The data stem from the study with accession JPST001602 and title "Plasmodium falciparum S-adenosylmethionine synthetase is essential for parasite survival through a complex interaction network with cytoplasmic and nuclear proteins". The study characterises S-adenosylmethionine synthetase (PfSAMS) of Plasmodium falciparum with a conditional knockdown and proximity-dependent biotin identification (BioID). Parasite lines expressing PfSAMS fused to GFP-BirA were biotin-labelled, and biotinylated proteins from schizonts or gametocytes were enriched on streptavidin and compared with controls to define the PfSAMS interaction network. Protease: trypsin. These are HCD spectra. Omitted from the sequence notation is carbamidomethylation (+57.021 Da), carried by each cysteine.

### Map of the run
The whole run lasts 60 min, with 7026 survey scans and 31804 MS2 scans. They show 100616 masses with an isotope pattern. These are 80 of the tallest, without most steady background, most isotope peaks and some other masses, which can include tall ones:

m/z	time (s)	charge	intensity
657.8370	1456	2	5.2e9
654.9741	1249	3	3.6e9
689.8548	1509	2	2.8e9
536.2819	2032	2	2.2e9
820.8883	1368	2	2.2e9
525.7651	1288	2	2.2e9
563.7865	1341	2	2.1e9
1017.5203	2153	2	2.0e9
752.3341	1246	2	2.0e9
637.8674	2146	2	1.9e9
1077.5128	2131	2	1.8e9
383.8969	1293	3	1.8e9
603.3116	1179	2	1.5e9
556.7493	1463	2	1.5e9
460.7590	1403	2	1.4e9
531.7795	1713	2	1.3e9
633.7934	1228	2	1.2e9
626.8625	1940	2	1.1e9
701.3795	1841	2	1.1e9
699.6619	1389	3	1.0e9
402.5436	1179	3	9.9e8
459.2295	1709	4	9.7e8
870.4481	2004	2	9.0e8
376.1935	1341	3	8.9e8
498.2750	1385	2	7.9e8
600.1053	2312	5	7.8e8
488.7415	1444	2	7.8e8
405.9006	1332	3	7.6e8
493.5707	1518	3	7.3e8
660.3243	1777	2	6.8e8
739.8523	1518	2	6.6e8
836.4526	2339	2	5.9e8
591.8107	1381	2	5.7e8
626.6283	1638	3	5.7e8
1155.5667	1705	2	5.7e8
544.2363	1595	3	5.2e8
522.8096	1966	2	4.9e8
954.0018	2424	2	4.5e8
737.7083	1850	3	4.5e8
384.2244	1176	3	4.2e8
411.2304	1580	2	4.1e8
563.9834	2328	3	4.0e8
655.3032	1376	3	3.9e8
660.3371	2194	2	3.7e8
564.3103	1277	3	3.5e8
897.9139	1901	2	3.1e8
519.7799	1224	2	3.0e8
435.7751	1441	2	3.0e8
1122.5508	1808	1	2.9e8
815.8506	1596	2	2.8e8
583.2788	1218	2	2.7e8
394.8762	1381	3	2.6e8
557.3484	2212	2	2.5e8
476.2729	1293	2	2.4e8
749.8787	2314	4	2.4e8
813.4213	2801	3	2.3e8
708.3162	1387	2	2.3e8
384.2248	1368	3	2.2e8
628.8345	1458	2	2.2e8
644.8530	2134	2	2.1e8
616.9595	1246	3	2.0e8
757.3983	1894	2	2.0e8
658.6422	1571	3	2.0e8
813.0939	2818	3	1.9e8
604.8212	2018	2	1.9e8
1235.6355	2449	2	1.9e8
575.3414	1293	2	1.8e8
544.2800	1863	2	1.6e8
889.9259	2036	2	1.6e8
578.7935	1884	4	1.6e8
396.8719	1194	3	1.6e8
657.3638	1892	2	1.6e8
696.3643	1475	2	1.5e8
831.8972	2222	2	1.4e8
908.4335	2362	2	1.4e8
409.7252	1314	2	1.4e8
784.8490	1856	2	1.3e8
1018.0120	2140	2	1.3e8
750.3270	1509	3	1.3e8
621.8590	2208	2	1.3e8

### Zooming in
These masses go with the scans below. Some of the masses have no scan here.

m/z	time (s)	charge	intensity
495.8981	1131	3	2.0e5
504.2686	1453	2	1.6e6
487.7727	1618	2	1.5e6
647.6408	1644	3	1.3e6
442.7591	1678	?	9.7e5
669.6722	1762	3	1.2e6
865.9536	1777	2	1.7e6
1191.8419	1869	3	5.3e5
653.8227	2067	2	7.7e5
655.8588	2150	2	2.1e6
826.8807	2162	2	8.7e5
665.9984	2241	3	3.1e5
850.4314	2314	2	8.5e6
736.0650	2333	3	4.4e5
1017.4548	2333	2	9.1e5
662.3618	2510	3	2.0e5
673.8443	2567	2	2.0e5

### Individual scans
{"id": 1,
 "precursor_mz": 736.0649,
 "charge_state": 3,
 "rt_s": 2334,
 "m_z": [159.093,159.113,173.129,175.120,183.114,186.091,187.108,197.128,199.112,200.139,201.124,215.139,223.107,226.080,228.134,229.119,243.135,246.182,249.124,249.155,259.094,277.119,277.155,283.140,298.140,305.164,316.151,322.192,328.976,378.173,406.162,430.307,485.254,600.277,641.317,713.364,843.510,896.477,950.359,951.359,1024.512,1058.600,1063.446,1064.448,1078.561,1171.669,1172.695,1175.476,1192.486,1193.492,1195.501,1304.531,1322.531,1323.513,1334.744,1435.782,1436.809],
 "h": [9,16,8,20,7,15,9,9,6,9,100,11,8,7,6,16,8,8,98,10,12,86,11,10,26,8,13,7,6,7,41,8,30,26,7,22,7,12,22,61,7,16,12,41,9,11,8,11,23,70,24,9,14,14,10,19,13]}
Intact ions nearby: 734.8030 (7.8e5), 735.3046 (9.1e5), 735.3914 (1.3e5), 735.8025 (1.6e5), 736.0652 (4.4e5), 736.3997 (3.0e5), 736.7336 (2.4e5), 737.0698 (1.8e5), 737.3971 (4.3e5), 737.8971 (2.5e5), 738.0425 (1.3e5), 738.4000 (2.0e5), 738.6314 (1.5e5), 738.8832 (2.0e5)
Best candidate: DISVENLTYLNTYHLAIVK
How sure: high
Could also be: none
Annotation: y2 at 246.182 | y4 at 430.307 | y7 at 843.510 | y9 at 1058.600 | y10 at 1171.669 | y11 at 1334.744 | y12 at 1435.782 | y15²⁺ at 896.477 | b2 at 229.119 | b3 at 316.151 | b3-H2O at 298.140 | a2 at 201.124 | internal-YHLA at 485.254

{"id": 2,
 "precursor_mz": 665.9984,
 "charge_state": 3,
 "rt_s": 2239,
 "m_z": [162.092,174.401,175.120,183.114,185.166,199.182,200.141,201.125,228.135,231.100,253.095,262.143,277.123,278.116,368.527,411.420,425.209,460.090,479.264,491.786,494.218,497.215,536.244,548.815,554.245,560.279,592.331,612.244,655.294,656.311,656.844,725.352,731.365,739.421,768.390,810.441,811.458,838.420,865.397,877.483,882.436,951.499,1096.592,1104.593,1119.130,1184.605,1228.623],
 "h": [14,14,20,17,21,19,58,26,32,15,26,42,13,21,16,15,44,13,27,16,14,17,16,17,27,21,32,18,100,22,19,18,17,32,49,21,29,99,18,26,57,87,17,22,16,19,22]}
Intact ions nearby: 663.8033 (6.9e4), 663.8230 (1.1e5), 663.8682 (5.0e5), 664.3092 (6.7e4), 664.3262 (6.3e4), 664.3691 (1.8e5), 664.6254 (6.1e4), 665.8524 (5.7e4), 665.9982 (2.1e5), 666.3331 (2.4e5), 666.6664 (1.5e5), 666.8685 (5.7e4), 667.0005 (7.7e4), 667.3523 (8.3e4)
Best candidate: LIDHLMDLYNITEYDK
How sure: high
Could also be: none
Annotation: y2 at 262.143 | y3 at 425.209 | y4 at 554.245 | y5 at 655.294 | y6 at 768.390 | y7 at 882.436 | b4 at 479.264 | b7 at 838.420 | b8 at 951.499 | b10 at 1228.623 | y4-H2O at 536.244 | y7-NH3 at 865.397 | a2 at 199.182 | internal-NI-CO at 200.141 | internal-NI at 228.135 | internal-TE at 231.100 | internal-DH at 253.095 | internal-YN at 278.116

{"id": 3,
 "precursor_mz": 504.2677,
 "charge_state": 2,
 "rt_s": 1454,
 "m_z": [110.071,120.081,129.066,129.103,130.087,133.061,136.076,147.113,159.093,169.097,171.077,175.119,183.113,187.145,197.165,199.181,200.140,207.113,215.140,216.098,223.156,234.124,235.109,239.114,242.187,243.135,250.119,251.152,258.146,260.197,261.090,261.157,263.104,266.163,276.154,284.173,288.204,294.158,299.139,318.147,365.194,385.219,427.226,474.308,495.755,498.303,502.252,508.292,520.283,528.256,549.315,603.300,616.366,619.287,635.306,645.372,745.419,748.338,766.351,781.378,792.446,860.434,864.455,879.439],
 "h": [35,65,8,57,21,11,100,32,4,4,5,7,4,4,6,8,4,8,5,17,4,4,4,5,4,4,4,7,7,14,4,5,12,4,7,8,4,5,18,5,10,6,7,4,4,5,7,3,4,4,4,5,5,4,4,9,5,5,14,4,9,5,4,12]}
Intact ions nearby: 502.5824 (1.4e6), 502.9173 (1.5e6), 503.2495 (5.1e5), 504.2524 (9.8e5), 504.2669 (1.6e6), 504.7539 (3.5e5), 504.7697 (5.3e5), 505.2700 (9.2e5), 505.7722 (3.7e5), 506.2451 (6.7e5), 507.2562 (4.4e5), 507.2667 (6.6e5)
Best candidate: KLMDMELK
How sure: high
Could also be: none
Annotation: y1 at 147.113 | y2 at 260.197 | y4 at 520.283 | y5 at 635.306 | y6 at 766.351 | y7 at 879.439 | b2 at 242.187 | b5 at 619.287 | b6 at 748.338 | y1-H2O at 129.103 | y1-NH3 at 130.087 | precursor-NH3²⁺ at 495.755

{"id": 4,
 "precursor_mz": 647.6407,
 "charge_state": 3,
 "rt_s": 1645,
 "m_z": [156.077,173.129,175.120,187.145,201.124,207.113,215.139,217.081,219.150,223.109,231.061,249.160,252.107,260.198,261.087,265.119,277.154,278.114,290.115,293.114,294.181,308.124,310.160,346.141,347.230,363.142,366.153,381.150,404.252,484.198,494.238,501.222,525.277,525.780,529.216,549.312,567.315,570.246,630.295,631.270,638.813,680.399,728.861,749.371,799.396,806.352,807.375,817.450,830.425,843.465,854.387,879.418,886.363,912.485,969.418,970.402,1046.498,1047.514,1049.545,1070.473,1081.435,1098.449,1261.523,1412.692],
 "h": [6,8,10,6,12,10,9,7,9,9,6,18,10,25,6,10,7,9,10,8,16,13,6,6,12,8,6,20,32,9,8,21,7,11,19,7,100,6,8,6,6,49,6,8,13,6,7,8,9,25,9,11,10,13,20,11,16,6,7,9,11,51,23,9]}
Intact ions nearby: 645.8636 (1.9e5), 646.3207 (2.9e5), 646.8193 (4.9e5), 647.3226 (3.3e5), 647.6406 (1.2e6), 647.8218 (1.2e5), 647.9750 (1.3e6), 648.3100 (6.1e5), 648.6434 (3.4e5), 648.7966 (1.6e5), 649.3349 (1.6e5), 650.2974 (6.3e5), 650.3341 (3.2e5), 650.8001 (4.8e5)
Best candidate: YNNHPIDDEYIYGSLK
How sure: high
Could also be: none
Annotation: y2 at 260.198 | y3 at 347.230 | y4 at 404.252 | y5 at 567.315 | y6 at 680.399 | y7 at 843.465 | y12 at 1412.692 | b2 at 278.114 | b4 at 529.216 | b7 at 854.387 | b8 at 969.418 | b9 at 1098.449 | b10 at 1261.523 | b10²⁺ at 631.270 | y5-H2O at 549.312 | b2-NH3 at 261.087 | b9-NH3 at 1081.435 | a4 at 501.222 | internal-SL-CO at 173.129 | internal-SL at 201.124 | internal-DD at 231.061 | internal-YI-CO at 249.160 | internal-NH at 252.107 | internal-EY-CO at 265.119 | internal-YI at 277.154 | internal-YGS-H2O at 290.115 | internal-EY at 293.114 | internal-YGS at 308.124 | internal-NNH at 366.153 | internal-PIDDE at 570.246
Looks chimeric with: DQHIYNDIFK/2 at m/z 646.82, with y2 at 294.181 | b3 at 381.150 | b4 at 494.238 | y6 at 799.396 | y7 at 912.485 | y8 at 1049.545

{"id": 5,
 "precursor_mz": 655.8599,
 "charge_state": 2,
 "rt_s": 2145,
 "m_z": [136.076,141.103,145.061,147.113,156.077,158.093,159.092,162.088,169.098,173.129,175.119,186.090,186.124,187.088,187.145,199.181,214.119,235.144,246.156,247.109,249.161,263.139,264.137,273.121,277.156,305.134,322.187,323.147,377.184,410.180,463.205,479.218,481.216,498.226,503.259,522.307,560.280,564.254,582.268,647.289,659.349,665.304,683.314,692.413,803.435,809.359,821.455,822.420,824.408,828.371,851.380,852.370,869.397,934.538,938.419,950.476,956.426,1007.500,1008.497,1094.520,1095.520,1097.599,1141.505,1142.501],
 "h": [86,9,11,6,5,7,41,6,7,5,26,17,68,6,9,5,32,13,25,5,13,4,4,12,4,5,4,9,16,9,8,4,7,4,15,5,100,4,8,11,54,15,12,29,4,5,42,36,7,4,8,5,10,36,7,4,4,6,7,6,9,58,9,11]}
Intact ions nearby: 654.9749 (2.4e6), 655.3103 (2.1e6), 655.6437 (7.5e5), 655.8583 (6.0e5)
Best candidate: NVYIEGITVFR
How sure: high
Could also be: none
Annotation: y1 at 175.119 | y2 at 322.187 | y4 at 522.307 | y6 at 692.413 | y7 at 821.455 | y8 at 934.538 | y9 at 1097.599 | b2 at 214.119 | b3 at 377.184 | y1-NH3 at 158.093 | y7-H2O at 803.435 | a2 at 186.124 | internal-VY-CO at 235.144 | internal-YI-CO at 249.161 | internal-VY at 263.139 | internal-YI at 277.156 | Y immonium at 136.076
Looks chimeric with: NAHSATTWSGQYVGGAEAR/3 at m/z 654.98, with y2 at 246.156 | b3 at 323.147 | b4 at 410.180 | b5 at 481.216 | y5 at 503.259 | y6 at 560.280 | b6 at 582.268 | y7 at 659.349 | b7 at 683.314 | b8 at 869.397 | y9 at 950.476 | b9 at 956.426 | y10 at 1007.500 | y11 at 1094.520 | b11 at 1141.505

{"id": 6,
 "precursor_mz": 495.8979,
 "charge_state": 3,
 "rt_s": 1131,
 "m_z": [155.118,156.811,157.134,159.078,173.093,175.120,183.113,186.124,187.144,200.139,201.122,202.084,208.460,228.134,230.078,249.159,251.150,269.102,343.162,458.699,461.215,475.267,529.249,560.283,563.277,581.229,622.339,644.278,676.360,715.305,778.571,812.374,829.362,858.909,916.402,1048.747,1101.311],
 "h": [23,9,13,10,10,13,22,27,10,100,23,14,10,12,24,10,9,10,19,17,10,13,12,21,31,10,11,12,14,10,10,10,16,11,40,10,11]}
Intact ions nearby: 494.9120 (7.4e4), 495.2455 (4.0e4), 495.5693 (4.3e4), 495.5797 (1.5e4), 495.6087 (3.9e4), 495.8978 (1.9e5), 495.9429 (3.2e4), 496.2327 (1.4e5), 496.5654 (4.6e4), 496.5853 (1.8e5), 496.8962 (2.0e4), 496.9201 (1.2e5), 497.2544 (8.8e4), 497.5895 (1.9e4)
Best candidate: NINDLSNADHMNK
How sure: fairly high
Could also be: none
Annotation: y4 at 529.249 | y5 at 644.278 | y7 at 829.362 | y8 at 916.402 | y8²⁺ at 458.699 | b2 at 228.134 | a2 at 200.139 | internal-IND at 343.162

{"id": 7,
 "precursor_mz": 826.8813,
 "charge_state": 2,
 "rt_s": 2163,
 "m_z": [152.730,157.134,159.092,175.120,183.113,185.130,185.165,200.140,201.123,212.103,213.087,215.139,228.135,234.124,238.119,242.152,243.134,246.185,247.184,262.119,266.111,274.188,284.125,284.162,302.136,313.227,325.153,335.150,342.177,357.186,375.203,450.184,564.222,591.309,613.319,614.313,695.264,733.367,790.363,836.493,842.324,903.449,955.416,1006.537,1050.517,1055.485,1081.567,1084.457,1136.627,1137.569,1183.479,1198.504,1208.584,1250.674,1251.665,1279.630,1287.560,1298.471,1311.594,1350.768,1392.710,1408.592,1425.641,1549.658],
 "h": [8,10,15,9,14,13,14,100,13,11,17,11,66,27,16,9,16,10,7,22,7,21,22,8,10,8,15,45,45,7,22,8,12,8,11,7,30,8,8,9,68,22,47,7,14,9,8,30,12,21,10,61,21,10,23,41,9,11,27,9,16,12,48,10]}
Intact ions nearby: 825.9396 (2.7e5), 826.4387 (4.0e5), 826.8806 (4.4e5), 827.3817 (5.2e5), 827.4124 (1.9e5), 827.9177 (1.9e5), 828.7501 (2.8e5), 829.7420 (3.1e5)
Best candidate: NINLNEIFMNDCR
How sure: high
Could also be: none
Annotation: y1 at 175.120 | y2 at 335.150 | y3 at 450.184 | y4 at 564.222 | y5 at 695.264 | y6 at 842.324 | y7 at 955.416 | y8 at 1084.457 | y9 at 1198.504 | y10 at 1311.594 | y11 at 1425.641 | b2 at 228.135 | b3 at 342.177 | y11-NH3 at 1408.592 | b3-NH3 at 325.153 | a2 at 200.140 | internal-EI-CO at 215.139 | internal-EI at 243.134

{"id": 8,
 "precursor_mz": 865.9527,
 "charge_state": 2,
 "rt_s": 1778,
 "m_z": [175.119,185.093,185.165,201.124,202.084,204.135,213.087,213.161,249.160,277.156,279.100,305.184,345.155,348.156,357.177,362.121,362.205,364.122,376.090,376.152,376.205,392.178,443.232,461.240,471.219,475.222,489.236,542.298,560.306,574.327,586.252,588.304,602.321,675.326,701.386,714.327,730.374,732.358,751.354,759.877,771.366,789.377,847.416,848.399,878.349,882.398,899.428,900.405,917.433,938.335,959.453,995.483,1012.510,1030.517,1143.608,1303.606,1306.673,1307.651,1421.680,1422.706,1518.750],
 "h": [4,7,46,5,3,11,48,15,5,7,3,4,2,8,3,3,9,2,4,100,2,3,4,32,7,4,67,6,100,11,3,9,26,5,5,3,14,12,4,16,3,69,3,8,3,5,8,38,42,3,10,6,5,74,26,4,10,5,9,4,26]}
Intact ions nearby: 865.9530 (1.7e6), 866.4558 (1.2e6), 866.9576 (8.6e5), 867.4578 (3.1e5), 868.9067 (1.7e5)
Best candidate: VIPDYIIQGGDPTGTGK
How sure: high
Could also be: none
Annotation: y2 at 204.135 | y3 at 305.184 | y4 at 362.205 | y6 at 560.306 | y7 at 675.326 | y8 at 732.358 | y9 at 789.377 | y10 at 917.433 | y11 at 1030.517 | y12 at 1143.608 | y13 at 1306.673 | y14 at 1421.680 | y15 at 1518.750 | y15²⁺ at 759.877 | b2 at 213.161 | b5 at 588.304 | b6 at 701.386 | y6-H2O at 542.298 | y9-H2O at 771.366 | y10-H2O at 899.428 | y10-NH3 at 900.405 | y11-H2O at 1012.510 | a2 at 185.165 | internal-PD-CO at 185.093 | internal-PD at 213.087 | internal-YI-CO at 249.160 | internal-YI at 277.156 | internal-DY at 279.100 | internal-PTGT at 357.177 | internal-PDY at 376.152 | internal-IPDY at 489.236 | internal-PDYII at 602.321 | internal-PDYIIQ at 730.374

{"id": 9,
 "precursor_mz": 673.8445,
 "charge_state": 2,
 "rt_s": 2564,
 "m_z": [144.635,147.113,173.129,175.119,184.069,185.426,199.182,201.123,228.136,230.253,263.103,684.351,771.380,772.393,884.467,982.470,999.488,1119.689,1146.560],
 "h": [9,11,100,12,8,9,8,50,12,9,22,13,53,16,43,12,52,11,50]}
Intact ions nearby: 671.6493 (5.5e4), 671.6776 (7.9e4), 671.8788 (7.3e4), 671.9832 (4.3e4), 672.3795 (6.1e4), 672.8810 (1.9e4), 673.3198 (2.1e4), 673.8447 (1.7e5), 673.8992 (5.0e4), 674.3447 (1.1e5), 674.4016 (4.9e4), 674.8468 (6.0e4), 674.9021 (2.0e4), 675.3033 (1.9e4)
Best candidate: SLFDLSNFTFR
How sure: high
Could also be: none
Annotation: y1 at 175.119 | y5 at 684.351 | y6 at 771.380 | y7 at 884.467 | y8 at 999.488 | y9 at 1146.560 | b2 at 201.123 | y8-NH3 at 982.470 | a2 at 173.129 | internal-FD at 263.103

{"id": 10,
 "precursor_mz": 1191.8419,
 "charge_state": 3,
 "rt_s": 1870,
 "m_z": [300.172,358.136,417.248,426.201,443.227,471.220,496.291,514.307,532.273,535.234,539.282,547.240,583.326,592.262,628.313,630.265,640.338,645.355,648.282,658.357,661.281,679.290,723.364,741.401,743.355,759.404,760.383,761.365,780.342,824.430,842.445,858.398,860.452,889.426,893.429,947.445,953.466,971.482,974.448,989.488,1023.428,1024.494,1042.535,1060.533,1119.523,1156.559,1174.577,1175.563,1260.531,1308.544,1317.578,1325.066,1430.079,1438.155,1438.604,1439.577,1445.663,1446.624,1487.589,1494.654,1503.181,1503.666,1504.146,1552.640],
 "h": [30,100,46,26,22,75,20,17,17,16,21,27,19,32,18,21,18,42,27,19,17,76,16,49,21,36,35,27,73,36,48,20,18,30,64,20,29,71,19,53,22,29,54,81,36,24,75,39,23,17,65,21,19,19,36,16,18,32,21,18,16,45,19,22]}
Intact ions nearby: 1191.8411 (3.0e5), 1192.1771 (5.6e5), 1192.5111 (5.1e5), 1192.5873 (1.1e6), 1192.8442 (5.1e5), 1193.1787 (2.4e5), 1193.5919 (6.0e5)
Best candidate: NENLLNENNMDNINMQEKS[+79.9663]ETEEDLDLER
How sure: fairly high
Could also be: NENLLNENNMDNINMQEKSET[+79.9663]EEDLDLER - very low
Annotation, taking the likeliest candidate: y3 at 417.248 | y4 at 532.273 | y5 at 645.355 | y6 at 760.383 | y7 at 889.426 | y9 at 1119.523 | y16²⁺ at 1023.428 | y23²⁺ at 1438.604 | b3 at 358.136 | b4 at 471.220 | y6-NH3 at 743.355 | y11-H3PO4 at 1317.578 | y12-H3PO4 at 1445.663 | y16-H3PO4²⁺ at 974.448 | y21-NH3²⁺ at 1308.544 | y22-H3PO4²⁺ at 1325.066 | y23-NH3²⁺ at 1430.079 | y24-H3PO4²⁺ at 1446.624 | y25-H3PO4²⁺ at 1503.181 | a4 at 443.227

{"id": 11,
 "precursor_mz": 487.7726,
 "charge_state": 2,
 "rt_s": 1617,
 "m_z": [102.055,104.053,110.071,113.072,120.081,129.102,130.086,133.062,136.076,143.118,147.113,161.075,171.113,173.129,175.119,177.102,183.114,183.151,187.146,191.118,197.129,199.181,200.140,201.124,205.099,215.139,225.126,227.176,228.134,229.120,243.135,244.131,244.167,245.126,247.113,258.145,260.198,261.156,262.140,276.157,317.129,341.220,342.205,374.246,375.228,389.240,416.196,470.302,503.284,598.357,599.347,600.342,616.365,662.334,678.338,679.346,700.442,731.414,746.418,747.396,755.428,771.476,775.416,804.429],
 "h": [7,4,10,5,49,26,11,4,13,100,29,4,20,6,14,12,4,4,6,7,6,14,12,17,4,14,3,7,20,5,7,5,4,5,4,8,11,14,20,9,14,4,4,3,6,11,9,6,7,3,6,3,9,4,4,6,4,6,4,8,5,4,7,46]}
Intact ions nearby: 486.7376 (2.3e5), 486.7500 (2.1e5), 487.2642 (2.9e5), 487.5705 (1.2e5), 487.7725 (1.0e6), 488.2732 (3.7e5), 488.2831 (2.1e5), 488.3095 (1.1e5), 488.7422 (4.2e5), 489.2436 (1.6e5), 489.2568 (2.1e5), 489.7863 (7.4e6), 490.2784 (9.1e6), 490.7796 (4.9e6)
Best candidate: GLGMQVLEK
How sure: high
Could also be: none
Annotation: y1 at 147.113 | y2 at 276.157 | y3 at 389.240 | y5 at 616.365 | y7 at 804.429 | b2 at 171.113 | b3 at 228.134 | y1-H2O at 129.102 | y1-NH3 at 130.086 | y2-H2O at 258.145 | y4-H2O at 470.302 | y5-H2O at 598.357 | a2 at 143.118 | a3 at 200.140 | internal-LE-CO at 215.139 | internal-LE-H2O at 225.126 | internal-LE at 243.135 | internal-GMQ at 317.129 | internal-QVL at 341.220 | internal-VLE at 342.205 | internal-GMQV at 416.196 | E immonium at 102.055 | M immonium at 104.053

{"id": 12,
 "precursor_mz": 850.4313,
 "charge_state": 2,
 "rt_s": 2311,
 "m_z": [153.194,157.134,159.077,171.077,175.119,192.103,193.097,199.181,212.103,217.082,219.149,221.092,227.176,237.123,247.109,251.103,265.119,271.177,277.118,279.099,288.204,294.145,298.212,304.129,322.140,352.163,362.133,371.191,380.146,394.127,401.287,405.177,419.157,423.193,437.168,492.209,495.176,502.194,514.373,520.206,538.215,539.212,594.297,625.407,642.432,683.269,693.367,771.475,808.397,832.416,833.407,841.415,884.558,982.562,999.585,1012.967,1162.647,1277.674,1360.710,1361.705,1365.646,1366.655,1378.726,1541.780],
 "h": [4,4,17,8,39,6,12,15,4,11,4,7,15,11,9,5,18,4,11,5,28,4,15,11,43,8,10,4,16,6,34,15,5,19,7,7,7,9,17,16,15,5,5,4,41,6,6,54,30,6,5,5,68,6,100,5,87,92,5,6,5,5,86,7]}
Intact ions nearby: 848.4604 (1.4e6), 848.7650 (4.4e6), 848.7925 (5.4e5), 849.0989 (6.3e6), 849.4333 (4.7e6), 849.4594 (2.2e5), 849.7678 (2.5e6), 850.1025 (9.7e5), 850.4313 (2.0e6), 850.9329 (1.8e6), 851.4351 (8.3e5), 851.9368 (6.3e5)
Best candidate: TGYTDYDLEQIILR
How sure: high
Could also be: none
Annotation: y1 at 175.119 | y2 at 288.204 | y3 at 401.287 | y4 at 514.373 | y5 at 642.432 | y6 at 771.475 | y7 at 884.558 | y8 at 999.585 | y9 at 1162.647 | y10 at 1277.674 | y11 at 1378.726 | y12 at 1541.780 | b2 at 159.077 | b3 at 322.140 | b4 at 423.193 | b5 at 538.215 | y2-NH3 at 271.177 | y5-NH3 at 625.407 | y8-NH3 at 982.562 | y11-H2O at 1360.710 | y11-NH3 at 1361.705 | b3-H2O at 304.129 | b4-H2O at 405.177 | b5-H2O at 520.206 | b6-H2O at 683.269 | a3 at 294.145 | internal-GY-CO at 193.097 | internal-II-CO at 199.181 | internal-TD at 217.082 | internal-GY at 221.092 | internal-II at 227.176 | internal-YT-CO at 237.123 | internal-YT-H2O at 247.109 | internal-DY-CO at 251.103 | internal-YT at 265.119 | internal-DY at 279.099 | internal-YTD-H2O at 362.133 | internal-LEQ at 371.191 | internal-YTD at 380.146 | internal-DYD at 394.127 | internal-GYTD at 437.168 | internal-TDYD at 495.176

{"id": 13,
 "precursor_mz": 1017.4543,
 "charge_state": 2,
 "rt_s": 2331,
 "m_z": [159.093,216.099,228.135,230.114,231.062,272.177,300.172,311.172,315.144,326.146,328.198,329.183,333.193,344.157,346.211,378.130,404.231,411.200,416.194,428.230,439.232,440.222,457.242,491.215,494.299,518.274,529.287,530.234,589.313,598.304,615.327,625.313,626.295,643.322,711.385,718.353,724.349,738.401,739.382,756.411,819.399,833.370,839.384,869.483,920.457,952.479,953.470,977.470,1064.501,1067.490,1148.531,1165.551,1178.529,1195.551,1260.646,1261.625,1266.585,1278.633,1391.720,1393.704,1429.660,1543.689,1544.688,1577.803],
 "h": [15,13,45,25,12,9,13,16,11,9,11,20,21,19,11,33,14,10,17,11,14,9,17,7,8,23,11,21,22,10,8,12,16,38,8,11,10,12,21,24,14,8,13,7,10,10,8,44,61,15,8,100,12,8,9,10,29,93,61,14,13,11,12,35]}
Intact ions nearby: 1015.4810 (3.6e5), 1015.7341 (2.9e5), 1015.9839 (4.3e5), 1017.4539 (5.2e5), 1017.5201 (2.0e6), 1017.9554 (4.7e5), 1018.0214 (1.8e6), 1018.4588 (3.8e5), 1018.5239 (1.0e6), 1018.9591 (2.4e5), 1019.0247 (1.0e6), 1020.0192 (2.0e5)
Best candidate: DDFLNYAQDIDDDSFIK
How sure: fairly high
Could also be: none
Annotation: y4 at 494.299 | y6 at 724.349 | y7 at 839.384 | y8 at 952.479 | y9 at 1067.490 | y10 at 1195.551 | y11 at 1266.585 | y12 at 1429.660 | y13 at 1543.689 | b2 at 231.062 | b3 at 378.130 | b4 at 491.215 | y10-NH3 at 1178.529 | y13 iso1 at 1544.688

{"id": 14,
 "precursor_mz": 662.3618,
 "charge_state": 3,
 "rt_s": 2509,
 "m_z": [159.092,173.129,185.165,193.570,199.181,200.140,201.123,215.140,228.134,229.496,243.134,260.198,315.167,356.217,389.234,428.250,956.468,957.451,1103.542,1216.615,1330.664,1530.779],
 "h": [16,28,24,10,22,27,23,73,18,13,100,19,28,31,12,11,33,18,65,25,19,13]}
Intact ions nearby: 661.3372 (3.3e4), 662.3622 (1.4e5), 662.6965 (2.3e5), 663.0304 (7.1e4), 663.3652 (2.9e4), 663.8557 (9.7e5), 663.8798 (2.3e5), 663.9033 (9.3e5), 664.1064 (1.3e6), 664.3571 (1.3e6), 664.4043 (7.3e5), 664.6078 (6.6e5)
Best candidate: IELVSLNIFDDSHIEIK
How sure: high
Could also be: none
Annotation: y2 at 260.198 | y8 at 956.468 | y9 at 1103.542 | y10 at 1216.615 | y11 at 1330.664 | y13 at 1530.779 | b2 at 243.134 | b3 at 356.217 | a2 at 215.140 | internal-SL-CO at 173.129 | internal-LN-CO at 200.140 | internal-SL at 201.123 | internal-LN at 228.134 | internal-SLN at 315.167 | internal-SLNI at 428.250

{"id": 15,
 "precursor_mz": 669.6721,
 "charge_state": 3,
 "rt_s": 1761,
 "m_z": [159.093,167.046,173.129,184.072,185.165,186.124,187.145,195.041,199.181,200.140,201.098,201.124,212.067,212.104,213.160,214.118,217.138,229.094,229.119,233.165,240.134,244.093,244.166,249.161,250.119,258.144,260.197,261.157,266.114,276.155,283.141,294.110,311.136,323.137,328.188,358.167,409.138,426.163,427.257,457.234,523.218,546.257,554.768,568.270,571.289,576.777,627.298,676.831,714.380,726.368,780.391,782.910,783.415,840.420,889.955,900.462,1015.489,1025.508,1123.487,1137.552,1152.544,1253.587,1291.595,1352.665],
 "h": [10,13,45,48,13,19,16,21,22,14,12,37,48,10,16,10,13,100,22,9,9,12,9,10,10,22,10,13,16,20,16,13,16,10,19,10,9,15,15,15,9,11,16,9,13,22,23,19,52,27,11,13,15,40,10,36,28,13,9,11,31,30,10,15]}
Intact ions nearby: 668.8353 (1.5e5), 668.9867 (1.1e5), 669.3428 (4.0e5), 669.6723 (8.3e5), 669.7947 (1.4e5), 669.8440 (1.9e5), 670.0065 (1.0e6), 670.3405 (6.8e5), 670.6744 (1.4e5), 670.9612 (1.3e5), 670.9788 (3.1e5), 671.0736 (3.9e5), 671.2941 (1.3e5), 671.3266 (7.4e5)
Best candidate: NNVDIVVTHDWPNNIEK
How sure: high
Could also be: none
Annotation: y2 at 276.155 | y6 at 714.380 | y7 at 900.462 | y8 at 1015.489 | y9 at 1152.544 | y9²⁺ at 576.777 | y10 at 1253.587 | y10²⁺ at 627.298 | y11 at 1352.665 | y11²⁺ at 676.831 | y12²⁺ at 726.368 | y13²⁺ at 782.910 | y14²⁺ at 840.420 | y15²⁺ at 889.955 | b2 at 229.094 | y2-H2O at 258.144 | y9-NH3²⁺ at 568.270 | b2-NH3 at 212.067 | b3-NH3 at 311.136 | b4-NH3 at 426.163 | a2 at 201.098 | internal-VT-CO at 173.129 | internal-IV-CO at 185.165 | internal-NV-CO at 186.124 | internal-VT at 201.124 | internal-PN at 212.104 | internal-IV at 213.160 | internal-NV at 214.118 | internal-DI at 229.119 | internal-VDI at 328.188 | internal-VDIV at 427.257 | W immonium at 159.093 | y13²⁺ iso1 at 783.415

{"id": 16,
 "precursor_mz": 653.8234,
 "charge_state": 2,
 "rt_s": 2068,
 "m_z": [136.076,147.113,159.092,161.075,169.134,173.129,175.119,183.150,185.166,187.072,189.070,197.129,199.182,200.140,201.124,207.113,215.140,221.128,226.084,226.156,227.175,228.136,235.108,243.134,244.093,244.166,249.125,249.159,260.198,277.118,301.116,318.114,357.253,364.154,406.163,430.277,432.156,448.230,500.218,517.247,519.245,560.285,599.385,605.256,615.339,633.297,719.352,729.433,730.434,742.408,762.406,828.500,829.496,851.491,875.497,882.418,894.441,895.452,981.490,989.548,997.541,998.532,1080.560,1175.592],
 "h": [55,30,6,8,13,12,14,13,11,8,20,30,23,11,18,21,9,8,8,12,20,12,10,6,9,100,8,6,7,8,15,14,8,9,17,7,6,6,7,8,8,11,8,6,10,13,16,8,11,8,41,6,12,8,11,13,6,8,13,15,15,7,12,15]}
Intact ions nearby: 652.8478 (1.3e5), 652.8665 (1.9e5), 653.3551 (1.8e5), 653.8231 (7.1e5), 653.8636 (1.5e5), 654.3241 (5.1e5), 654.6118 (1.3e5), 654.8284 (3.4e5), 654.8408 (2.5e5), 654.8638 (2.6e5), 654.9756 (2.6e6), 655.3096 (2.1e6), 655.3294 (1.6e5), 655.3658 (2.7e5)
Best candidate: MGENIFEEIPK
How sure: high
Could also be: none
Annotation: y1 at 147.113 | y2 at 244.166 | y3 at 357.253 | y5 at 615.339 | y6 at 762.406 | y7 at 875.497 | y8 at 989.548 | y10 at 1175.592 | b2 at 189.070 | b3 at 318.114 | b4 at 432.156 | y2-H2O at 226.156 | a2 at 161.075 | internal-GEN at 301.116 | internal-FEE at 406.163 | internal-IFEE at 519.245

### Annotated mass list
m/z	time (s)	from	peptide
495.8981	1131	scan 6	NINDLSNADHMNK
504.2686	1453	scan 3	KLMDMELK
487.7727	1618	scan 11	GLGMQVLEK
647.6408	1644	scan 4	YNNHPIDDEYIYGSLK
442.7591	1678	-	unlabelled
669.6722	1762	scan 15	NNVDIVVTHDWPNNIEK
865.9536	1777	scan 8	VIPDYIIQGGDPTGTGK
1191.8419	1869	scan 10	NENLLNENNMDNINMQEKS[+79.9663]ETEEDLDLER (site uncertain)
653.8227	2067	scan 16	MGENIFEEIPK
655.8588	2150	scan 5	NVYIEGITVFR
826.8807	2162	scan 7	NINLNEIFMNDCR
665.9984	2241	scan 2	LIDHLMDLYNITEYDK
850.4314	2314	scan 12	TGYTDYDLEQIILR
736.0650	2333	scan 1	DISVENLTYLNTYHLAIVK
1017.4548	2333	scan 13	DDFLNYAQDIDDDSFIK
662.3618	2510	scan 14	IELVSLNIFDDSHIEIK
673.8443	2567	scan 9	SLFDLSNFTFR